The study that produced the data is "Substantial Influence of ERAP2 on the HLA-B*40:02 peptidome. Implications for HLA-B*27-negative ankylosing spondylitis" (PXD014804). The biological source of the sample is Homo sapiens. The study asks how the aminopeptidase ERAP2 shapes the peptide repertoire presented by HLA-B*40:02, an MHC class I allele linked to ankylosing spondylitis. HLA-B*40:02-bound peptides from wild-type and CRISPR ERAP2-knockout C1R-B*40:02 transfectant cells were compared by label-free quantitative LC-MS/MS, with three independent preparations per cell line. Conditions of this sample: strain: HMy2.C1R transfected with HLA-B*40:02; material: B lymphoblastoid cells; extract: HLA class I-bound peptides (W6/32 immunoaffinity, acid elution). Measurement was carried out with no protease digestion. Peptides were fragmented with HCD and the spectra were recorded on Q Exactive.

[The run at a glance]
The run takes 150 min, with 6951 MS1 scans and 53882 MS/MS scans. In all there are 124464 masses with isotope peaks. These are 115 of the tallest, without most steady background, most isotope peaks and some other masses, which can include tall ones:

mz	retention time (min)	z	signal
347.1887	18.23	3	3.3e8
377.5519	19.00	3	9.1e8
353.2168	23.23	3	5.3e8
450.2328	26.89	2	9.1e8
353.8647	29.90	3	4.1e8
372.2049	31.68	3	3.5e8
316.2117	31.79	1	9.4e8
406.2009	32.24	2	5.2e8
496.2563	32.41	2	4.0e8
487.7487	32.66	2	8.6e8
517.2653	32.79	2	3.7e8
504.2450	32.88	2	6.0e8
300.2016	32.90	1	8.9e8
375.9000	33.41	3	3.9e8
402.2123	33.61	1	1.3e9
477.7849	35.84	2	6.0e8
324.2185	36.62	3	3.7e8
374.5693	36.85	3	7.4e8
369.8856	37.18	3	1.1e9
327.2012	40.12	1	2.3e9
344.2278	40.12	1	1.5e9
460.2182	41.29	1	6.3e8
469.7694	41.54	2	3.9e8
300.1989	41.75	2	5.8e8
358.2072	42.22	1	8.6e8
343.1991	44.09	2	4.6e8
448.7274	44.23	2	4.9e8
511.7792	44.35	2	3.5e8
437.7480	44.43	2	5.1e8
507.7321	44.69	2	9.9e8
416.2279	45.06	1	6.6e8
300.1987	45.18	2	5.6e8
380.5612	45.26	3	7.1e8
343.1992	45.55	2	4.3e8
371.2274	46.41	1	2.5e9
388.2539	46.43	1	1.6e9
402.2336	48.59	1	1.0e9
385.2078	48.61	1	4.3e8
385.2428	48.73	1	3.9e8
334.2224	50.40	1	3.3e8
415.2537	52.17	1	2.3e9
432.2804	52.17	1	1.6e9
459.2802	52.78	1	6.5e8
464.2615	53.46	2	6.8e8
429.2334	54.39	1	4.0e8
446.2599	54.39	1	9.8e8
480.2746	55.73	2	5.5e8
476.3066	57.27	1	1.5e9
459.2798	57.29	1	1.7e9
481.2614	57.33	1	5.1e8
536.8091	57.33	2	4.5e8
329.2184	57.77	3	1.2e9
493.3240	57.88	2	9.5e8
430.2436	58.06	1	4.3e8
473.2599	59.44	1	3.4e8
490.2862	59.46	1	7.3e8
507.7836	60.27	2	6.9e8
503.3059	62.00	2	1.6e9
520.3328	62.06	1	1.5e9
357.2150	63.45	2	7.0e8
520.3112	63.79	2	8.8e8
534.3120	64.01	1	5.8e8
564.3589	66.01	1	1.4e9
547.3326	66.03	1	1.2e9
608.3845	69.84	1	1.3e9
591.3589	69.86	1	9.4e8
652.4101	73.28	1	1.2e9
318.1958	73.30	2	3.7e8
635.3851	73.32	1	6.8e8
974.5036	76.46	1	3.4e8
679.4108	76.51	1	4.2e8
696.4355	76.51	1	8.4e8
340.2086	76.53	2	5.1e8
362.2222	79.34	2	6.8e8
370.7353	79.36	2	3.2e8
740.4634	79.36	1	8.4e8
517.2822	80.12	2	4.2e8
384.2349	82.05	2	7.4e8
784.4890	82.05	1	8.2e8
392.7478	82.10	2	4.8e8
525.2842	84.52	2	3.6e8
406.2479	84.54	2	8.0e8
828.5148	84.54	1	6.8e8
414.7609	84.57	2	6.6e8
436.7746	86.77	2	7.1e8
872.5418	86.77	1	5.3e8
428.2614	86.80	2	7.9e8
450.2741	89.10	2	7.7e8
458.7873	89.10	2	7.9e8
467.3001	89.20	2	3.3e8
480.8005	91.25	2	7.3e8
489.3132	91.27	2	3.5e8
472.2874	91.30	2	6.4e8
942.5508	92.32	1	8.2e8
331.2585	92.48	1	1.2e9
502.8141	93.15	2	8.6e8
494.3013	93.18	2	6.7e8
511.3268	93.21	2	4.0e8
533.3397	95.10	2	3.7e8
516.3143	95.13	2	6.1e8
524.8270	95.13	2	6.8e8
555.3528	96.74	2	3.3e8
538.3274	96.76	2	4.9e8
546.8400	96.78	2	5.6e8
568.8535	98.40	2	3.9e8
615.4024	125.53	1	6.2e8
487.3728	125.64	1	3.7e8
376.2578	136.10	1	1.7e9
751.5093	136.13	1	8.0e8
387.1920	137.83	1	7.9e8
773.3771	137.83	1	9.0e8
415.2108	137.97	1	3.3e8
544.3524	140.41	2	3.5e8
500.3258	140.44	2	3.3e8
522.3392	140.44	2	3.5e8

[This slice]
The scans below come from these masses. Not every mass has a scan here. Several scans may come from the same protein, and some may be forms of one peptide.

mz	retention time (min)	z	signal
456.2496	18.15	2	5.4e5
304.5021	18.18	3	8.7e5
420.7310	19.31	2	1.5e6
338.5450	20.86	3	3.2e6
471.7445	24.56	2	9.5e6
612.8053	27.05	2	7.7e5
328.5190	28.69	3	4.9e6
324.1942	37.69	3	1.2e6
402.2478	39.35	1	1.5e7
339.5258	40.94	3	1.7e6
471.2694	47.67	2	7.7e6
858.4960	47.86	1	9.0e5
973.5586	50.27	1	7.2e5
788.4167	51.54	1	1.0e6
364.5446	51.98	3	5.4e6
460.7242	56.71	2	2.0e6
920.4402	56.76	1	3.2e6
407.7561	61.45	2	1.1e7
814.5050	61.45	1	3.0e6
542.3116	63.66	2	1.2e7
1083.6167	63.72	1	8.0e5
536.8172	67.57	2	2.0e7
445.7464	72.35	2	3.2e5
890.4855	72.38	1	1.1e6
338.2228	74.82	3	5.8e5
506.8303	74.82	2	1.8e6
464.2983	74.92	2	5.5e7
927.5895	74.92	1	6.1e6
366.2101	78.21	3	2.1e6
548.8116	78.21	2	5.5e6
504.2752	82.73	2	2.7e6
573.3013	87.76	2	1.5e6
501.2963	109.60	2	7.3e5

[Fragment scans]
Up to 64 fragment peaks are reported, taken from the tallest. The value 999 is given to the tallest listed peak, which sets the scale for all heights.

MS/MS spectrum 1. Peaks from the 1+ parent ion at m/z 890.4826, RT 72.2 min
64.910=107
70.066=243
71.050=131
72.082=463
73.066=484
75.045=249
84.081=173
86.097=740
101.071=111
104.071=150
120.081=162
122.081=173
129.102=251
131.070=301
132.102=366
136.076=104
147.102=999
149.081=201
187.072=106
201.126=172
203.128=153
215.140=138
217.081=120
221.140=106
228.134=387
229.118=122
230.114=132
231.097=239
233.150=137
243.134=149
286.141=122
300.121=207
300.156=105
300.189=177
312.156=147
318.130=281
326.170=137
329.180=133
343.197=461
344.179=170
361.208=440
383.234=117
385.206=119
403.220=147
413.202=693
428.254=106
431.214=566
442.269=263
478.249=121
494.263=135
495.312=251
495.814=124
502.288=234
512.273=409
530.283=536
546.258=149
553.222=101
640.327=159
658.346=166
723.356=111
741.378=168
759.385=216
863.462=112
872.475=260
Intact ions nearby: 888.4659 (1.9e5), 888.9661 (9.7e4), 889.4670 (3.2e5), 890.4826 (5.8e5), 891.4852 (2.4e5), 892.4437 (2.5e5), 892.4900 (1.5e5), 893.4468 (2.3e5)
Matches:
1. TESLVQTL	secure, 99%
Protein: Cyclin-dependent kinase 12 (CDK12, Q9NYV4)
Ion assignments:
y1 132.10
y2 233.15
y3 361.21
b2 231.10
b3 318.13
b4 431.21
b5 530.28
b6 658.35
b7 759.39
y2-H2O 215.14
y3-H2O 343.20
y4-H2O 442.27
b4-H2O 413.20
b5-H2O 512.27
b6-H2O 640.33
b7-H2O 741.38
a4 403.22
a5 502.29
precursor-H2O 872.48
int ES 217.08
int VQ 228.13
int QT 230.11
int VQT 329.18
immonium V 72.08
immonium L/I 86.10
immonium Q 101.07

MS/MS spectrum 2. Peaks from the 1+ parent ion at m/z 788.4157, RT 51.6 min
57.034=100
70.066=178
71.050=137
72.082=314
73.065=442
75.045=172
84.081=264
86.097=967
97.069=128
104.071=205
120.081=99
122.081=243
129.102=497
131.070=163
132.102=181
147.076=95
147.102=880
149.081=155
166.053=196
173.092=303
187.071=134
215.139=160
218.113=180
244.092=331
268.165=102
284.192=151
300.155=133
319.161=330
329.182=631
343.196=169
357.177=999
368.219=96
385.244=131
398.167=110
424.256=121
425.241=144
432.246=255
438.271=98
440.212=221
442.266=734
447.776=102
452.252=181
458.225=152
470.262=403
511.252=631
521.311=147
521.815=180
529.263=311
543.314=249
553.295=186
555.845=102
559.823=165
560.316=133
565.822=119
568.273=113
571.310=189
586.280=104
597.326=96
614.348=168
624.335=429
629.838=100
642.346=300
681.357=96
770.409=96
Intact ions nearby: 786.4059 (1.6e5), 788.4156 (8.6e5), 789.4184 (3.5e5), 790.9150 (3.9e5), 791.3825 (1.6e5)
Matches:
1. GEGLITAGA	secure, 99%
Protein: Ran GTPase-activating protein 1 (RANGAP1, P46060)
Ion assignments:
y2 147.08
y3 218.11
y4 319.16
y5 432.25
b2 187.07
b3 244.09
b4 357.18
b5 470.26
b6 571.31
b7 642.35
b5-H2O 452.25
b6-H2O 553.30
b7-H2O 624.34
b8-H2O 681.36
a4 329.18
a5 442.27
a6 543.31
a7 614.35
precursor-H2O 770.41
int EGL 300.16
int ITAG 343.20
int GLIT 385.24
immonium L/I 86.10

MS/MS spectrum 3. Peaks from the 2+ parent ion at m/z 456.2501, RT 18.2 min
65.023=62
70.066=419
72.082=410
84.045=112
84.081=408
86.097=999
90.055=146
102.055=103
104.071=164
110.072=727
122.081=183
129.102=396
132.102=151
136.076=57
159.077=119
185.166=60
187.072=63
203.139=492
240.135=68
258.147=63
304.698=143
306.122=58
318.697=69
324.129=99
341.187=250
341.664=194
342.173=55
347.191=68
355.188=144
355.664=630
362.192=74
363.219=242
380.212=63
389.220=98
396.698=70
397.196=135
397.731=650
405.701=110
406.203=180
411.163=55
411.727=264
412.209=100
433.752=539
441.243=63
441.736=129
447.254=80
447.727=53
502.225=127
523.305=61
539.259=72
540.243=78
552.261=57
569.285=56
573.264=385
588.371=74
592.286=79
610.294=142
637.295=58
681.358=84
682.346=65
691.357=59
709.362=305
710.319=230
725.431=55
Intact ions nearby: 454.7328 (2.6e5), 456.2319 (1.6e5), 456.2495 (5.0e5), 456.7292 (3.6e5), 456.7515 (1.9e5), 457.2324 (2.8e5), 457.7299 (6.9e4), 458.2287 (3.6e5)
Matches:
1. GEHSKAVLA	secure, 99%
Protein: Alpha-taxilin (TXLNA, P40222)
Ion assignments:
y1 90.06
y2 203.14
y6 588.37
y7 725.43
y7²⁺ 363.22
b2 187.07
b3 324.13
b4 411.16
b5 539.26
b6 610.29
b7 709.36
b7²⁺ 355.19
b8²⁺ 411.73
b3-H2O 306.12
b6-H2O 592.29
b7-H2O 691.36
a2 159.08
immonium V 72.08
immonium E-H2O 84.05
immonium K-NH3 84.08
immonium L/I 86.10
immonium E 102.06
immonium H 110.07

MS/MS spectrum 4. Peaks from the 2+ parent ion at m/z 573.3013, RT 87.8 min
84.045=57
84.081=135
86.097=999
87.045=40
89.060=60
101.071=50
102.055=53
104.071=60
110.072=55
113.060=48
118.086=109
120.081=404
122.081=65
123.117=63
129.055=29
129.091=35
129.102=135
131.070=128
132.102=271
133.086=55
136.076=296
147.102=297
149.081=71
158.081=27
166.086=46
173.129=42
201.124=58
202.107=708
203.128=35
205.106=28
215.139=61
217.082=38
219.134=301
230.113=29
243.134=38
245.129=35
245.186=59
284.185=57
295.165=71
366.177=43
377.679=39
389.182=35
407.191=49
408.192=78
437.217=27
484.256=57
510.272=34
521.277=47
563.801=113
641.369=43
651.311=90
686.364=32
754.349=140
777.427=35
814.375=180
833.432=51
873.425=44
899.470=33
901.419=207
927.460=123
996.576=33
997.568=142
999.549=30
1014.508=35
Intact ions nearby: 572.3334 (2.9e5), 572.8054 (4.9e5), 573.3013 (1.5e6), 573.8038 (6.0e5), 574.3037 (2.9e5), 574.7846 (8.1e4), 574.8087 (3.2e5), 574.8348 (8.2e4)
Matches:
1. KDYPFYLTV	probable, 90%
Protein: Rho guanine nucleotide exchange factor 3 (ARHGEF3, Q9NR81)
Ion assignments:
y1 118.09
y2 219.13
b3 407.19
b5 651.31
b6 814.38
b7 927.46
y2-H2O 201.12
b3-H2O 389.18
a7 899.47
int YPF 408.19
int PFYL 521.28
immonium K-NH3 84.08
immonium L/I 86.10
immonium F 120.08
immonium Y 136.08

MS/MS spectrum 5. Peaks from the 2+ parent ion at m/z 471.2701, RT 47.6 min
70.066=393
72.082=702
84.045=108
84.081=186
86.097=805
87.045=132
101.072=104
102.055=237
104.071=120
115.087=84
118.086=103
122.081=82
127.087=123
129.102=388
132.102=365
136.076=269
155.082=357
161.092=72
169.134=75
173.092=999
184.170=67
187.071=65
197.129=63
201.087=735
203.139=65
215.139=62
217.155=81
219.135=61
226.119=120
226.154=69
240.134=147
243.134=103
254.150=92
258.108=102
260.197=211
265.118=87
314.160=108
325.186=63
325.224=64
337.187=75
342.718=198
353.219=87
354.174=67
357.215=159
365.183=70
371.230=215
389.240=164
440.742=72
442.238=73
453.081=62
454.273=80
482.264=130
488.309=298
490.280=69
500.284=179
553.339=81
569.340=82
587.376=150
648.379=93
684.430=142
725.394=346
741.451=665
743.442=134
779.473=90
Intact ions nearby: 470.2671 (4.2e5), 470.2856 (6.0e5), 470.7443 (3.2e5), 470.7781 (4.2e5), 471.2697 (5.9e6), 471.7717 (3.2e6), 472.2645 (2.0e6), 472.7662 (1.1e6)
Matches:
1. AEGPVVEKI	secure, 99%
Protein: Chromodomain-helicase-DNA-binding protein 7 (CHD7, Q9P2D1)
Ion assignments:
y1 132.10
y2 260.20
y3 389.24
y4 488.31
y5 587.38
y6 684.43
y6²⁺ 342.72
y7 741.45
y7²⁺ 371.23
b2 201.09
b3 258.11
a2 173.09
int GP-CO 127.09
int GP 155.08
int PV-CO 169.13
int EG 187.07
int PV 197.13
int GPV 254.15
int GPVV 353.22
int VEK 357.22
int PVVEK 553.34
immonium P 70.07
immonium V 72.08
immonium E-H2O 84.05
immonium K-NH3 84.08
immonium L/I 86.10
immonium E 102.06

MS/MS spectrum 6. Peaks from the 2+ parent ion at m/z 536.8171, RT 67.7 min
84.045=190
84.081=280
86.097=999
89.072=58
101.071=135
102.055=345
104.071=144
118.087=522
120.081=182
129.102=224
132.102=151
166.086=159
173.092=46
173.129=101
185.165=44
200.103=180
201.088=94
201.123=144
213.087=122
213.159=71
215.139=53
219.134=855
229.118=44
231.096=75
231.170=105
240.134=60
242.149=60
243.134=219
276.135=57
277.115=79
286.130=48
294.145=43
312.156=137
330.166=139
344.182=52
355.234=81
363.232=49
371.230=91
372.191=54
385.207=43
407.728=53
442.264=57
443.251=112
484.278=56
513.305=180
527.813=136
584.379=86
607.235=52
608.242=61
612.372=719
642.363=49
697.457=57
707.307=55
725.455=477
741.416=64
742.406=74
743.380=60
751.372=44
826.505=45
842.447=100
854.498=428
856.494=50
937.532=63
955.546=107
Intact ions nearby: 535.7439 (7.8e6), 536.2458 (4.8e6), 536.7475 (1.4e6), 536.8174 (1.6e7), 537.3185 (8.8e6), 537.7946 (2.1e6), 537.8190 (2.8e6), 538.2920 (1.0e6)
Matches:
1. KEIAAVIETV	secure, 99%
Protein: COMM domain-containing protein 6 (COMMD6, Q7Z4G1)
Ion assignments:
y1 118.09
y2 219.13
b3 371.23
b4 442.26
b5 513.31
b6 612.37
b7 725.46
b7²⁺ 363.23
b8 854.50
b9 955.55
y2-H2O 201.12
y3-H2O 330.17
y4-H2O 443.25
b2-H2O 240.13
b9-H2O 937.53
a6 584.38
a7 697.46
a8 826.51
precursor-H2O²⁺ 527.81
int VI-CO 185.17
int ET-H2O 213.09
int VI 213.16
int EI-CO 215.14
int ET 231.10
int AAV 242.15
int EI 243.13
int IET 344.18
int IAAV 355.23
int EIAA 385.21
immonium E-H2O 84.05
immonium K-NH3 84.08
immonium L/I 86.10
immonium E 102.06

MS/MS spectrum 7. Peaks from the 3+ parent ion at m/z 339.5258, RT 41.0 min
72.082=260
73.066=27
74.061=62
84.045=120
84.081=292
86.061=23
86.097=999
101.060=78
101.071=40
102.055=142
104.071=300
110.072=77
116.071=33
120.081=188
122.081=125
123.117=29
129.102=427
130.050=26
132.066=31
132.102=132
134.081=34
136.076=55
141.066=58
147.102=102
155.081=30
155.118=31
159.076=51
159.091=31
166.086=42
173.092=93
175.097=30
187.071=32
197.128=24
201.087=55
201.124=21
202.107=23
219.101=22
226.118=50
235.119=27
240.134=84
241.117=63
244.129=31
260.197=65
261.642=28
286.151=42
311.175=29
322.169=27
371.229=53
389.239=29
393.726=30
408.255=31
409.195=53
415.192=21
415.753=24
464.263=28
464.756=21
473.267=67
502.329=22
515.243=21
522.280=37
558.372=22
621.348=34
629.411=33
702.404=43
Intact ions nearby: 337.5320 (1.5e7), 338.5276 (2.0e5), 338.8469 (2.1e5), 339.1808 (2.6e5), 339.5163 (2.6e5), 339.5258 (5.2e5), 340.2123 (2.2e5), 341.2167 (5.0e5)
Matches:
1. ADKAELEKL	secure, 99%
Protein: Ran GTPase-activating protein 1 (RANGAP1, P46060)
Ion assignments:
y1 132.10
y2 260.20
y3 389.24
y4 502.33
y6 702.40
y7²⁺ 415.75
y8²⁺ 473.27
b2 187.07
b5 515.24
y3-H2O 371.23
y8-H2O²⁺ 464.26
y8-NH3²⁺ 464.76
a2 159.08
immonium E-H2O 84.05
immonium K-NH3 84.08
immonium L/I 86.10
immonium E 102.06

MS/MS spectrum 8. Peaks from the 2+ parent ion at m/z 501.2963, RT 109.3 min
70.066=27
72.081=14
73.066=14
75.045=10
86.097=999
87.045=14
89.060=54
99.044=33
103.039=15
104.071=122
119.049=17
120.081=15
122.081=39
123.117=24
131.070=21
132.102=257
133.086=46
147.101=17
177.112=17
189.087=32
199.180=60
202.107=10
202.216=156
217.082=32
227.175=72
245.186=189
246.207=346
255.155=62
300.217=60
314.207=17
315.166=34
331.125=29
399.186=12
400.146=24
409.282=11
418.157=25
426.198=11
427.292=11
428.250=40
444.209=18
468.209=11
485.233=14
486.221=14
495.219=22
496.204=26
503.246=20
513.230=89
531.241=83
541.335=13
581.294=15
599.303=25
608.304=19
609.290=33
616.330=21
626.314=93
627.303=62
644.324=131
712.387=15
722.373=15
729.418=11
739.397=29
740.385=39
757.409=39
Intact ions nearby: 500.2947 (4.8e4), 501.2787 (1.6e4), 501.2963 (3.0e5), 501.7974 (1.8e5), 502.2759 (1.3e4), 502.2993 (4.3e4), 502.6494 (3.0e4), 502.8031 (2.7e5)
Matches:
1. SENSLIILL	secure, 98%
Protein: U7 snRNA-associated Sm-like protein LSm10 (LSM10, Q969L4)
Ion assignments:
y1 132.10
y2 245.19
b2 217.08
b3 331.13
b4 418.16
b5 531.24
b6 644.32
b7 757.41
y2-H2O 227.18
b4-H2O 400.15
b5-H2O 513.23
b6-H2O 626.31
b6-NH3 627.30
b7-H2O 739.40
b7-NH3 740.39
a2 189.09
a5 503.25
a6 616.33
a7 729.42
int SLI 314.21
int NSL 315.17
int SLII 427.29
int NSLI 428.25
int ENSL 444.21
immonium L/I 86.10

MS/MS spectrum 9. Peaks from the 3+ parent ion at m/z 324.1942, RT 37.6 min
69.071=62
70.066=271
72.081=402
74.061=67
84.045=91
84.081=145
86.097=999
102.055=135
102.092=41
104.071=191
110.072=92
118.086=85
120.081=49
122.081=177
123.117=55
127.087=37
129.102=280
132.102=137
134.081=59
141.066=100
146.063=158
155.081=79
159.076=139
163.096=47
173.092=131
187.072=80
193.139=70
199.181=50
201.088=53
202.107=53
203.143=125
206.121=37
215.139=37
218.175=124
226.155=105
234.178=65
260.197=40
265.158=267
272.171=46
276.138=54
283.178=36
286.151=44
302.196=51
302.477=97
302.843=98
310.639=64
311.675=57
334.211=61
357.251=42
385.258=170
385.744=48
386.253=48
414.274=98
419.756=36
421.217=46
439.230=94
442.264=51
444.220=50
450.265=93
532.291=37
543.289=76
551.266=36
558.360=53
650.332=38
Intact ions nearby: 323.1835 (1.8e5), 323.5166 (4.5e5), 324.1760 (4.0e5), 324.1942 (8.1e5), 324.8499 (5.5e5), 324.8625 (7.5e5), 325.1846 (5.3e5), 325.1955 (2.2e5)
Matches:
1. AERSLGPKL	secure, 99%
Protein: Choline kinase alpha (CHKA, P35790)
Ion assignments:
y1 132.10
y2 260.20
y3 357.25
y4 414.27
y7²⁺ 385.74
y8²⁺ 450.27
b2 201.09
b4 444.22
a2 173.09
int GPK 283.18
immonium P 70.07
immonium E-H2O 84.05
immonium K-NH3 84.08
immonium L/I 86.10
immonium E 102.06

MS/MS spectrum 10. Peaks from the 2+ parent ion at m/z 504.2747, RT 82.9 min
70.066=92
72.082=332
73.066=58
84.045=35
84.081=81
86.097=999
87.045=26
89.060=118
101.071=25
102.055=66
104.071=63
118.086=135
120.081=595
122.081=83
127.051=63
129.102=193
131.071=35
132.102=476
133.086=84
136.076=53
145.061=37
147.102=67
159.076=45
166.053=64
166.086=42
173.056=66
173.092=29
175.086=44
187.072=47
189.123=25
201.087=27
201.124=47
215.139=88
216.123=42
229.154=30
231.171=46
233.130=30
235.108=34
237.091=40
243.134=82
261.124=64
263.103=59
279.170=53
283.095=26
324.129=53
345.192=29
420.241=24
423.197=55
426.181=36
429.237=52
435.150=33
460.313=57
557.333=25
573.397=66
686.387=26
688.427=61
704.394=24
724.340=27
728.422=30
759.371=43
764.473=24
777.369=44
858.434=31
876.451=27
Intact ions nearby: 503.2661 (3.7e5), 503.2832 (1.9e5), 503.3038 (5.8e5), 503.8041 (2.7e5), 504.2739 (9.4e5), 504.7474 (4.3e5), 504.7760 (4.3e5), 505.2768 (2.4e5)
Matches:
1. GDFDIKTVL	secure, 99%
Protein: PHD finger protein 6 (PHF6, Q8IWS0)
Ion assignments:
y1 132.10
y2 231.17
y4 460.31
y5 573.40
y6 688.43
b2 173.06
b4 435.15
b8 876.45
b7-H2O 759.37
b8-H2O 858.43
a2 145.06
int TV 201.12
int DF-CO 235.11
int DF 263.10
immonium V 72.08
immonium K-NH3 84.08
immonium L/I 86.10
immonium F 120.08

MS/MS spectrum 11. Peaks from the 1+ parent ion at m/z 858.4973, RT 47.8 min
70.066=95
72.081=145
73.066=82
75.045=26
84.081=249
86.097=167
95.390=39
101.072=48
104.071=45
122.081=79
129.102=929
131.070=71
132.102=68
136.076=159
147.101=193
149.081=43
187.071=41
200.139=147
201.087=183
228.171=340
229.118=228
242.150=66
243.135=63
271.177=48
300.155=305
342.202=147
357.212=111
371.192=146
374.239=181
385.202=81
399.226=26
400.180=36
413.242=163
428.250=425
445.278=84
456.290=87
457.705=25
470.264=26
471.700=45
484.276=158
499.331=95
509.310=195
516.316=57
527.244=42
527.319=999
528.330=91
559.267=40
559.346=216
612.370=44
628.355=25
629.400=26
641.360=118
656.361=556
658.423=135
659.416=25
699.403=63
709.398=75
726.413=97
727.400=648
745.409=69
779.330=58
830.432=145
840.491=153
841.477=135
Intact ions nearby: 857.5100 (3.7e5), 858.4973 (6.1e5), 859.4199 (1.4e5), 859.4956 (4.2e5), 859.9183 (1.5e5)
Matches:
1. AEVKVEAI	probable, 95%
2. IDAVKEAL	outside chance, 5%
Different peptides fit this precursor.
Protein: Neutral amino acid transporter A (SLC1A4, P43007)
Ion assignments for the leading candidate:
y1 132.10
y5 559.35
b2 201.09
b3 300.16
b4 428.25
b5 527.32
b6 656.36
b7 727.40
y4-H2O 413.24
b5-H2O 509.31
a7 699.40
precursor-H2O 840.49
int VK 228.17
int EV 229.12
int EVK 357.21
immonium V 72.08
immonium K-NH3 84.08
immonium L/I 86.10

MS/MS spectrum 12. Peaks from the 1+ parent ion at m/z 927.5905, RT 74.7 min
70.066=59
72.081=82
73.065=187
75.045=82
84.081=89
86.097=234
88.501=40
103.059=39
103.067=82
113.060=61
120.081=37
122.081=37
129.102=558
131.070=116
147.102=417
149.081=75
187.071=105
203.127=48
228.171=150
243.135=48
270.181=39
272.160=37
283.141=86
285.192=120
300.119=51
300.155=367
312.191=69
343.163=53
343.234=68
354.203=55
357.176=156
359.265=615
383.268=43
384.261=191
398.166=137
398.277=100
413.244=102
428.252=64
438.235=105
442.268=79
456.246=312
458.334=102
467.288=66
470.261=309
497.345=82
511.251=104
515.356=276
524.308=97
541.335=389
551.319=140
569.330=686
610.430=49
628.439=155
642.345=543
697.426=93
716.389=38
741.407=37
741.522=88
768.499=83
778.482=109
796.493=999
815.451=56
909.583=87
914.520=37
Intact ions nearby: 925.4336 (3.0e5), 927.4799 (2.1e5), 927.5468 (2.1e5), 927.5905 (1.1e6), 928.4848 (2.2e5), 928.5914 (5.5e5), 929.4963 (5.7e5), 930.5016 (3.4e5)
Matches:
1. GEIIGVKVL	secure, 99%
Protein: Inorganic pyrophosphatase (PPA1, Q15181)
Ion assignments:
y3 359.27
y4 458.33
y5 515.36
y6 628.44
y7 741.52
b2 187.07
b3 300.16
b4 413.24
b5 470.26
b6 569.33
b7 697.43
b8 796.49
b6-H2O 551.32
b8-H2O 778.48
a3 272.16
a5 442.27
a6 541.34
a8 768.50
precursor-H2O 909.58
int VK 228.17
int EI 243.14
int IGV 270.18
int GVK 285.19
int IIGV 383.27
int GVKV 384.26
int IGVK 398.28
immonium V 72.08
immonium K-NH3 84.08
immonium L/I 86.10

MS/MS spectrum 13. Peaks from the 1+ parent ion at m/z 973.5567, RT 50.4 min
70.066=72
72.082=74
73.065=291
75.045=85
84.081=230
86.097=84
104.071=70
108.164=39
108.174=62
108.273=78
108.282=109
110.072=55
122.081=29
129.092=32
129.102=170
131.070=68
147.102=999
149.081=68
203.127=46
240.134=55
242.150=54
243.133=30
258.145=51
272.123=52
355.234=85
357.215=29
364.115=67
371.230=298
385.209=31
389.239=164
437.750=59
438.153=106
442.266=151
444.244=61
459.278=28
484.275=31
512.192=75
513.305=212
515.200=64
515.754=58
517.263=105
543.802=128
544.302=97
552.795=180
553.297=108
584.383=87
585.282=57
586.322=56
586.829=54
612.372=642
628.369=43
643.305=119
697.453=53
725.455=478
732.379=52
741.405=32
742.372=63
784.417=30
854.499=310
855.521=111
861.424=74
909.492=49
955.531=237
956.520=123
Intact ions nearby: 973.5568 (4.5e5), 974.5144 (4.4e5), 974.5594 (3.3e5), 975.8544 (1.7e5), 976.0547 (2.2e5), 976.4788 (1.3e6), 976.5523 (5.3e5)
Compared with scan 6, the neutral mass is about 99.07 Da lighter. Shared peaks include scan 6's b3, b4, b5, b6, b7 and b8.
Matches:
1. KEIAAVIET	probable, 90%
Protein: COMM domain-containing protein 6 (COMMD6, Q7Z4G1)
Ion assignments:
b2 258.15
b3 371.23
b4 442.27
b5 513.31
b6 612.37
b7 725.46
b8 854.50
int AAV 242.15
int IAAV 355.23
int EIAA 385.21
immonium V 72.08
immonium K-NH3 84.08
immonium L/I 86.10

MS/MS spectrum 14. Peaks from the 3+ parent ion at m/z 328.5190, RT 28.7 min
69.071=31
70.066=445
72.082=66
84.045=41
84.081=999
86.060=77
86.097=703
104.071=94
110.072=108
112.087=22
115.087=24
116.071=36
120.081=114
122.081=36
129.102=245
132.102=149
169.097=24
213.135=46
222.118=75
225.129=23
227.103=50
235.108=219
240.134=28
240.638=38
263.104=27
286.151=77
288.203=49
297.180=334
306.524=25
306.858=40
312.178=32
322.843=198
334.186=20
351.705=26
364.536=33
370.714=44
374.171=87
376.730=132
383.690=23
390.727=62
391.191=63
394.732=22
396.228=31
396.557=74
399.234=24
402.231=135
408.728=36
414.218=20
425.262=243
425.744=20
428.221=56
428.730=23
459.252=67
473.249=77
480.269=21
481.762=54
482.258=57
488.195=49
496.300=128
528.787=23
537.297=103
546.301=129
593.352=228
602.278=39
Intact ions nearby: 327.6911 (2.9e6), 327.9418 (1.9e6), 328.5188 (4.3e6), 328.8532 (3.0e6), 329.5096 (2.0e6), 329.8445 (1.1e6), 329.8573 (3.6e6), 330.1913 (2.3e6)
Matches:
1. KDFPAHRI	secure, 99%
Protein: Kelch-like protein 12 (KLHL12, Q53G59)
Ion assignments:
y1 132.10
y2 288.20
y3 425.26
y3²⁺ 213.14
y4 496.30
y5 593.35
y5²⁺ 297.18
y6²⁺ 370.71
b2-NH3 227.10
b3-NH3 374.17
precursor-NH3³⁺ 322.84
int PA 169.10
int DF-CO 235.11
int DF 263.10
immonium P 70.07
immonium K-NH3 84.08
immonium L/I 86.10
immonium H 110.07
immonium R-NH3 112.09
immonium F 120.08

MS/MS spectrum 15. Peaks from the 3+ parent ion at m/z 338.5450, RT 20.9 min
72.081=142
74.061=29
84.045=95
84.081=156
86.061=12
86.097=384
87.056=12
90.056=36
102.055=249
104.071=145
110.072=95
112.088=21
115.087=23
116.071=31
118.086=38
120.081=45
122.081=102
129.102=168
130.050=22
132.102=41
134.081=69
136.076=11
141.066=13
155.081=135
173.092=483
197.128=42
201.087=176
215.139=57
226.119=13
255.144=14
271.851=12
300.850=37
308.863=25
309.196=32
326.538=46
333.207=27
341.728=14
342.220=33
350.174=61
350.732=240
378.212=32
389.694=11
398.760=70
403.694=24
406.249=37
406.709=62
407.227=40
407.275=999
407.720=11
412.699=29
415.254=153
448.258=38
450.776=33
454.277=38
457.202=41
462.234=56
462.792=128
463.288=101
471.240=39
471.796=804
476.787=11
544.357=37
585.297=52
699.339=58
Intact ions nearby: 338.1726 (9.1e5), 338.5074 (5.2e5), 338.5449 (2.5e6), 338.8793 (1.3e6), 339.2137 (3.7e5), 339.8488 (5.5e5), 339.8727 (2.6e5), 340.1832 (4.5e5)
Matches:
1. AELRKQRL	probable, 95%
Protein: Guanine nucleotide-binding protein-like 3 (GNL3, Q9BVP2)
Ion assignments:
y1 132.10
y4 544.36
y5²⁺ 350.73
y6²⁺ 407.28
y6³⁺ 271.85
y7²⁺ 471.80
b2 201.09
y5-NH3²⁺ 342.22
y6-NH3²⁺ 398.76
y7-H2O²⁺ 462.79
a2 173.09
immonium E-H2O 84.05
immonium K-NH3 84.08
immonium L/I 86.10
immonium E 102.06
immonium R-NH3 112.09

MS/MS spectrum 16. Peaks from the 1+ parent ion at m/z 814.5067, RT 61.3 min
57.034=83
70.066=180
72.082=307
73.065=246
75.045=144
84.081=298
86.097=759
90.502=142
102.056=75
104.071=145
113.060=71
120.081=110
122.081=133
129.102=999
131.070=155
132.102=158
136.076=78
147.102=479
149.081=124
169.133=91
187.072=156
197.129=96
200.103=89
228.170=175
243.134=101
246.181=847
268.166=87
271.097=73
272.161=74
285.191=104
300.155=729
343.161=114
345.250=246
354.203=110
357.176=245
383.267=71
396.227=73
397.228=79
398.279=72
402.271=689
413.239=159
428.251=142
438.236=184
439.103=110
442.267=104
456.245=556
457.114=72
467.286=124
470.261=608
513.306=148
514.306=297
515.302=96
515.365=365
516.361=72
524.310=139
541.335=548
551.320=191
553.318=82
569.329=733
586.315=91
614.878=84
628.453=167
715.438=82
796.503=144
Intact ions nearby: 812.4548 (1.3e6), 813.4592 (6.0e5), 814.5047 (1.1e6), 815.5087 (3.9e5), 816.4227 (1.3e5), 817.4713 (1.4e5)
Relative to scan 12, this peptide measures about 113.08 Da lighter. Recurring here: scan 12's b2, b3, b4, b5 and b6. Moved by the same mass: that scan's y3 to 246.18 (y2 here), y4 to 345.25 (y3 here), y5 to 402.27 (y4 here).
Matches:
1. GEIIGVKV	secure, 99%
Protein: Inorganic pyrophosphatase (PPA1, Q15181)
Ion assignments:
y2 246.18
y3 345.25
y4 402.27
b2 187.07
b3 300.16
b4 413.24
b5 470.26
b6 569.33
y2-H2O 228.17
b6-H2O 551.32
a3 272.16
a5 442.27
a6 541.34
int EI 243.13
int GVK 285.19
int IIGV 383.27
int IGVK 398.28
immonium V 72.08
immonium K-NH3 84.08
immonium L/I 86.10
immonium E 102.06

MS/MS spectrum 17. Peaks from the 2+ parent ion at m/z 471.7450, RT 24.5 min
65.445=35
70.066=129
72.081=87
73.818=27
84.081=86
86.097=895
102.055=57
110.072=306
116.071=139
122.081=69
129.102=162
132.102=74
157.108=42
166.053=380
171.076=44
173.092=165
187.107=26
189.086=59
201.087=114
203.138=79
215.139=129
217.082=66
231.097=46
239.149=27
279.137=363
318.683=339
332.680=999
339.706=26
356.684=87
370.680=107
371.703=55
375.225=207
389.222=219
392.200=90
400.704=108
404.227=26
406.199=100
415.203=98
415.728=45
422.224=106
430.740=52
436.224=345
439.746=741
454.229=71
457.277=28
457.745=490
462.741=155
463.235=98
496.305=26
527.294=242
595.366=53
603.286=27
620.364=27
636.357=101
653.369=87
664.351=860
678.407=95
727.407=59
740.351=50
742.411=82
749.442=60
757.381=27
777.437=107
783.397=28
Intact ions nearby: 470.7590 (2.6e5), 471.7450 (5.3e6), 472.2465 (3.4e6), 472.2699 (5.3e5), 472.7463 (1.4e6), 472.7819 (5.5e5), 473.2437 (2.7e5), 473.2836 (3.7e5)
Matches:
1. AEM(ox)VRHAL	secure, 99%
Protein: V-type proton ATPase subunit F (ATP6V1F, Q16864)
Ion assignments:
y1 132.10
y2 203.14
y4 496.31
y5 595.37
y6 742.41
y6²⁺ 371.70
y7²⁺ 436.22
b2 201.09
b5 603.29
b6 740.35
b6²⁺ 370.68
b7²⁺ 406.20
y6-CH4SO 678.41
y6-CH4SO²⁺ 339.71
y7-CH4SO²⁺ 404.23
a2 173.09
precursor-CH4SO²⁺ 439.75
precursor-H2O²⁺ 462.74
precursor-NH3²⁺ 463.24
immonium V 72.08
immonium L/I 86.10
immonium E 102.06
immonium H 110.07

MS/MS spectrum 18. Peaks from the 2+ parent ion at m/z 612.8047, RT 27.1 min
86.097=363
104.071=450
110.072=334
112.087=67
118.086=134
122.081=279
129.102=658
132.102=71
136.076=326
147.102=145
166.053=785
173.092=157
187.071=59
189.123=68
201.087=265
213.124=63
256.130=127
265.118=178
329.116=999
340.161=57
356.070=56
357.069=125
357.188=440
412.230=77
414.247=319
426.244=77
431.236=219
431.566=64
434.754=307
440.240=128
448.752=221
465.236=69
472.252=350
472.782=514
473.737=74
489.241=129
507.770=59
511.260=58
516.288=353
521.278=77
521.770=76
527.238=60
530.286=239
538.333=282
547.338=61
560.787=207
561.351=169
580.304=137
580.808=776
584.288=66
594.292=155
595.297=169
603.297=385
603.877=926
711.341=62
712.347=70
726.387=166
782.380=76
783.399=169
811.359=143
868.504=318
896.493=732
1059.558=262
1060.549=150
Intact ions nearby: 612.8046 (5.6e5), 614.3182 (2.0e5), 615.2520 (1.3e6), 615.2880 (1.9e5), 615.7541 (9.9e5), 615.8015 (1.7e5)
Matches:
1. REKPSQGIYM(ox)	secure, 99%
Protein: PHD finger protein 6 (PHF6, Q8IWS0)
Ion assignments:
y1 166.05
y2 329.12
y7 811.36
b3 414.25
b6 726.39
b7 783.40
b8 896.49
b8²⁺ 448.75
b9 1059.56
b9²⁺ 530.29
y2-CH4SO 265.12
b8-NH3²⁺ 440.24
b9-H2O²⁺ 521.28
b9-NH3²⁺ 521.77
a8 868.50
precursor-CH4SO²⁺ 580.81
immonium L/I 86.10
immonium R-NH3 112.09
immonium Y 136.08

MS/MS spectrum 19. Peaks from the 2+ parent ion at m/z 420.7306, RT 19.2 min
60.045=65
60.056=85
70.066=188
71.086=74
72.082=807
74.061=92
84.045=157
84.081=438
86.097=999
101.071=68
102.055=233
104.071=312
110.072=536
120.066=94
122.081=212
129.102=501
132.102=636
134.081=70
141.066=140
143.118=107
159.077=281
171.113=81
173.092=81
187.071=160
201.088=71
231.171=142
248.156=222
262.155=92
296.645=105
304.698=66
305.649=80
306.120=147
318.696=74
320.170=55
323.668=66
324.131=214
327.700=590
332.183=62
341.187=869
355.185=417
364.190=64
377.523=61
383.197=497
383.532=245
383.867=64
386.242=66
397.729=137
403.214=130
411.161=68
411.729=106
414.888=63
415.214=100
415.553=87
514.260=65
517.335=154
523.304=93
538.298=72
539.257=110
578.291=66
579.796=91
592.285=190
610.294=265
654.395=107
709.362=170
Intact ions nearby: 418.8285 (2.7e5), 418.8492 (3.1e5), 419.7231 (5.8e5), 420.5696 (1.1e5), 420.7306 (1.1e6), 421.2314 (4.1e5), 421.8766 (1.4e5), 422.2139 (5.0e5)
Relative to scan 3, this peptide measures about 71.04 Da lighter. Recurring here: that scan's b2, b3, b4, b5, b6, b7 and b7²⁺. Shifted by that mass, divided by the ion's charge: that scan's y2 to 132.10 (y1 here), y6 to 517.34 (y5 here), y7 to 654.40 (y6 here), y7²⁺ to 327.70 (y6²⁺ here).
Matches:
1. GEHSKAVL	secure, 99%
Protein: Alpha-taxilin (TXLNA, P40222)
Ion assignments:
y1 132.10
y2 231.17
y5 517.34
y6 654.40
y6²⁺ 327.70
b2 187.07
b3 324.13
b4 411.16
b5 539.26
b6 610.29
b6²⁺ 305.65
b7 709.36
b7²⁺ 355.19
y6-H2O²⁺ 318.70
b3-H2O 306.12
b6-H2O 592.29
b6-H2O²⁺ 296.65
a2 159.08
precursor-H2O²⁺ 411.73
int AV-CO 143.12
int AV 171.11
int SKAV 386.24
immonium S 60.05
immonium V 72.08
immonium E-H2O 84.05
immonium K-NH3 84.08
immonium L/I 86.10
immonium E 102.06
immonium H 110.07

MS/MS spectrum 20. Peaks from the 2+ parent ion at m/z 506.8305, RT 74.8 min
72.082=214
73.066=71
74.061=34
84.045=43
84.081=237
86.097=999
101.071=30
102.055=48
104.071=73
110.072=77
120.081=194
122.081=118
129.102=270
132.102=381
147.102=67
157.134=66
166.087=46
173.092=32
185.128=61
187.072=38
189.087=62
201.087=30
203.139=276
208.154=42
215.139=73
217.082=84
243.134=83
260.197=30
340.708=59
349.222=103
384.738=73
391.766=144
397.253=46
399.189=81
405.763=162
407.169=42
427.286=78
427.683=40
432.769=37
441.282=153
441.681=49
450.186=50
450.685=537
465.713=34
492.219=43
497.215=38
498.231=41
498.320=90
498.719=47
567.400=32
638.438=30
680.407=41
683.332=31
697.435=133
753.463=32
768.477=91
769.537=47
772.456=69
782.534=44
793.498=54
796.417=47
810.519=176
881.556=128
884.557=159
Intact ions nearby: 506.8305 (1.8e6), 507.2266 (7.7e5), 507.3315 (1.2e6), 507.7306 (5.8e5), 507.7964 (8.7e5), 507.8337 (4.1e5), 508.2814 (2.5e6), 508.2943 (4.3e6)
Matches:
1. KDLRLAIAL	secure, 99%
Protein: Cytokine-like nuclear factor N-PAC (GLYR1, Q49A26)
Ion assignments:
y1 132.10
y2 203.14
y7 769.54
y8 884.56
b6 697.44
b6²⁺ 349.22
b7 810.52
b7²⁺ 405.76
b8 881.56
b8²⁺ 441.28
y2-H2O 185.13
b6-NH3 680.41
b6-NH3²⁺ 340.71
b7-NH3 793.50
b7-NH3²⁺ 397.25
b8-NH3²⁺ 432.77
precursor-NH3²⁺ 498.32
immonium K-NH3 84.08
immonium L/I 86.10

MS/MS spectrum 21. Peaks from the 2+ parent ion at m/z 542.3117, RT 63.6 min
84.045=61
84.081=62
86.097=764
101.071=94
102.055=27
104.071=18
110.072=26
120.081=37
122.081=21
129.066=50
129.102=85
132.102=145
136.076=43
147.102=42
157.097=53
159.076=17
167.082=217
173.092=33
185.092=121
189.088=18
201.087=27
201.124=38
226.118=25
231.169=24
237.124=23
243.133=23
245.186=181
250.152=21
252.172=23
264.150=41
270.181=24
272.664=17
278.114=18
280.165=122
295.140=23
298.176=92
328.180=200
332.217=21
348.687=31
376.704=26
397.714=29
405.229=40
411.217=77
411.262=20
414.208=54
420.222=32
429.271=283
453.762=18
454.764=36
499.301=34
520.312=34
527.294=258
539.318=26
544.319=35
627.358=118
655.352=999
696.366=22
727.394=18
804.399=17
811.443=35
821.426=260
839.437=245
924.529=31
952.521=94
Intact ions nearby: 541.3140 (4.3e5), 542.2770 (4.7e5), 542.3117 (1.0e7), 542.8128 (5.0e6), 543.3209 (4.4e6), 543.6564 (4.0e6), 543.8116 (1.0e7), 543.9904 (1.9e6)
Matches:
1. REAGIQPSLL	secure, 99%
Protein: Melanotransferrin (MELTF, P08582)
Ion assignments:
y1 132.10
y2 245.19
y3 332.22
y4 429.27
b4 414.21
b5 527.29
b5²⁺ 264.15
b6 655.35
b6²⁺ 328.18
b7²⁺ 376.70
b8 839.44
b8²⁺ 420.22
b9 952.52
y4-H2O 411.26
y5-H2O 539.32
b8-H2O 821.43
b8-H2O²⁺ 411.22
a5 499.30
a6 627.36
a8 811.44
a9 924.53
int AG 129.07
int PS-CO 157.10
int PS-H2O 167.08
int EA-CO 173.09
int PS 185.09
int EA 201.09
int SL 201.12
int QP 226.12
int PSL-H2O 280.17
int PSL 298.18
immonium E-H2O 84.05
immonium L/I 86.10
immonium Q 101.07
immonium E 102.06

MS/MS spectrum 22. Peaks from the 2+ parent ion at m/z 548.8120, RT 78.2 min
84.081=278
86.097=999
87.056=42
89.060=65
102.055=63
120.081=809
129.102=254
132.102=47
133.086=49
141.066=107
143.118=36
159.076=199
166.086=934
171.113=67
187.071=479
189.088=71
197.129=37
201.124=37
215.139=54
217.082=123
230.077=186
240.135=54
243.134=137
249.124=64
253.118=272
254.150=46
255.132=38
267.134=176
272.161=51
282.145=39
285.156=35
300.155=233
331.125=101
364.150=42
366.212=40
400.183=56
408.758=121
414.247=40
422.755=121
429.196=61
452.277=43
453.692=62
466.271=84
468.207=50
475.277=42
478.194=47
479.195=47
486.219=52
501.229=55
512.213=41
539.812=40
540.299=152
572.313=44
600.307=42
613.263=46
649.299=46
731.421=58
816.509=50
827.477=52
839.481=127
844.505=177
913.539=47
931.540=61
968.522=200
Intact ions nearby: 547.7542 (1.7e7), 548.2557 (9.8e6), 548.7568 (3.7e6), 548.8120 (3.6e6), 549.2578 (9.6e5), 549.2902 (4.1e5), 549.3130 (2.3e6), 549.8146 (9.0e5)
Matches:
1. KEFRGLLSF	secure, 99%
Protein: Cell cycle checkpoint control protein RAD9A (RAD9A, Q99638)
Ion assignments:
y1 166.09
y2 253.12
y7 839.48
y8 968.52
b6 731.42
b6²⁺ 366.21
b7 844.51
b7²⁺ 422.76
b8 931.54
b8²⁺ 466.27
b2-H2O 240.14
b7-NH3 827.48
b7-NH3²⁺ 414.25
a7 816.51
precursor-H2O²⁺ 539.81
precursor-NH3²⁺ 540.30
int GL-CO 143.12
int GL 171.11
int LS 201.12
immonium K-NH3 84.08
immonium L/I 86.10
immonium E 102.06
immonium F 120.08

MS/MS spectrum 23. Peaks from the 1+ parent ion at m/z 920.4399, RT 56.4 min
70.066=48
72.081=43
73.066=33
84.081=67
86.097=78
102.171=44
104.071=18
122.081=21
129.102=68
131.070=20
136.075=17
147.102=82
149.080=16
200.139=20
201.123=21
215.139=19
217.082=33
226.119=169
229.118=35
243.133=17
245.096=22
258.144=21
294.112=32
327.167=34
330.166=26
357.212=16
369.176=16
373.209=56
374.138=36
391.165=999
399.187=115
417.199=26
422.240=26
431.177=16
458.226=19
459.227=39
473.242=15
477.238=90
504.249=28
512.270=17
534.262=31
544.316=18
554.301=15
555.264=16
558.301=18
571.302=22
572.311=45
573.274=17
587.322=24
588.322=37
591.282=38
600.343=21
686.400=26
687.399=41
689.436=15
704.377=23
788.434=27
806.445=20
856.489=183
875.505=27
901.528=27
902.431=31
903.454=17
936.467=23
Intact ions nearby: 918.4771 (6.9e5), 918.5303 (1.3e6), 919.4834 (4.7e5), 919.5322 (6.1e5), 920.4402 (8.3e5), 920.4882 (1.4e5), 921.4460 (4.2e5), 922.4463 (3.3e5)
Matches:
1. TDLSIPQM(ox)	secure, 99%
Protein: Cyclin-dependent kinase 12 (CDK12, Q9NYV4)
Ion assignments:
y2 294.11
y3 391.17
y4 504.25
y5 591.28
b2 217.08
b3 330.17
b4 417.20
y3-CH4SO 327.17
y5-H2O 573.27
b4-H2O 399.19
b5-H2O 512.27
precursor-H2O 902.43
int LS 201.12
int PQ 226.12
int DL 229.12
immonium P 70.07
immonium L/I 86.10

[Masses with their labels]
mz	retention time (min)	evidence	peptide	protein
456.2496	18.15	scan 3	GEHSKAVLA	TXLNA
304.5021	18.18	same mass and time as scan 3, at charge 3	GEHSKAVLA	TXLNA
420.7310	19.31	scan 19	GEHSKAVL	TXLNA
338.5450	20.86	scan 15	AELRKQRL	GNL3
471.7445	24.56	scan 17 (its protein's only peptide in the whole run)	AEM(ox)VRHAL	ATP6V1F (rests on one peptide)
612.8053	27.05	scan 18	REKPSQGIYM(ox)	PHF6
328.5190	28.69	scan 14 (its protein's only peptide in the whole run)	KDFPAHRI	KLHL12 (rests on one peptide)
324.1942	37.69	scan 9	AERSLGPKL	CHKA
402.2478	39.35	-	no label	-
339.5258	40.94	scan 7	ADKAELEKL	RANGAP1
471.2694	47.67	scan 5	AEGPVVEKI	CHD7
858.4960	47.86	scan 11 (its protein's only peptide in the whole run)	AEVKVEAI	SLC1A4 (rests on one peptide)
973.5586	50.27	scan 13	KEIAAVIET	COMMD6
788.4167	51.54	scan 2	GEGLITAGA	RANGAP1
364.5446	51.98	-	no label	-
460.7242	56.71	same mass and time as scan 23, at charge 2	TDLSIPQM(ox)	CDK12
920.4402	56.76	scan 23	TDLSIPQM(ox)	CDK12
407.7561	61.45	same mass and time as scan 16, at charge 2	GEIIGVKV	PPA1
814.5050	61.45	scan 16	GEIIGVKV	PPA1
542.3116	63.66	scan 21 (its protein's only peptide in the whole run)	REAGIQPSLL	MELTF (rests on one peptide)
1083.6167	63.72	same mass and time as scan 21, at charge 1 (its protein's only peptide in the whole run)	REAGIQPSLL	MELTF (rests on one peptide)
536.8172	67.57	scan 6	KEIAAVIETV	COMMD6
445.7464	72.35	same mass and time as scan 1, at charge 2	TESLVQTL	CDK12
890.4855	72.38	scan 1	TESLVQTL	CDK12
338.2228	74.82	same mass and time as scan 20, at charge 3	KDLRLAIAL	GLYR1
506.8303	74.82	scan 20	KDLRLAIAL	GLYR1
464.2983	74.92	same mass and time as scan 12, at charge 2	GEIIGVKVL	PPA1
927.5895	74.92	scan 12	GEIIGVKVL	PPA1
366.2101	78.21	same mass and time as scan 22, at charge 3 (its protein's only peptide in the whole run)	KEFRGLLSF	RAD9A (rests on one peptide)
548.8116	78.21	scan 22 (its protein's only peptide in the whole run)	KEFRGLLSF	RAD9A (rests on one peptide)
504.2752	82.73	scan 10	GDFDIKTVL	PHF6
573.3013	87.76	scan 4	KDYPFYLTV	ARHGEF3
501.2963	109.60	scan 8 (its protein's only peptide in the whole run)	SENSLIILL	LSM10 (rests on one peptide)

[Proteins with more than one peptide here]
- Scans 1 and 23: 2 peptides of Cyclin-dependent kinase 12 (CDK12, Q9NYV4). These scans cover residues 1127-1134 and 1363-1370 of its 1490 residues.
- Scans 2 and 7: 2 peptides of Ran GTPase-activating protein 1 (RANGAP1, P46060). These scans cover residues 104-112 and 318-326 of its 587 residues.
- Scans 3 and 19: 2 peptides of Alpha-taxilin (TXLNA, P40222). These scans cover residues 229-237 of its 546 residues.
- Scans 6 and 13: 2 peptides of COMM domain-containing protein 6 (COMMD6, Q7Z4G1). These scans cover residues 76-85 of its 85 residues.
- Scans 10 and 18: 2 peptides of PHD finger protein 6 (PHF6, Q8IWS0). These scans cover residues 116-125 and 261-269 of its 365 residues.
- Scans 12 and 16: 2 peptides of Inorganic pyrophosphatase (PPA1, Q15181). These scans cover residues 133-141 of its 289 residues.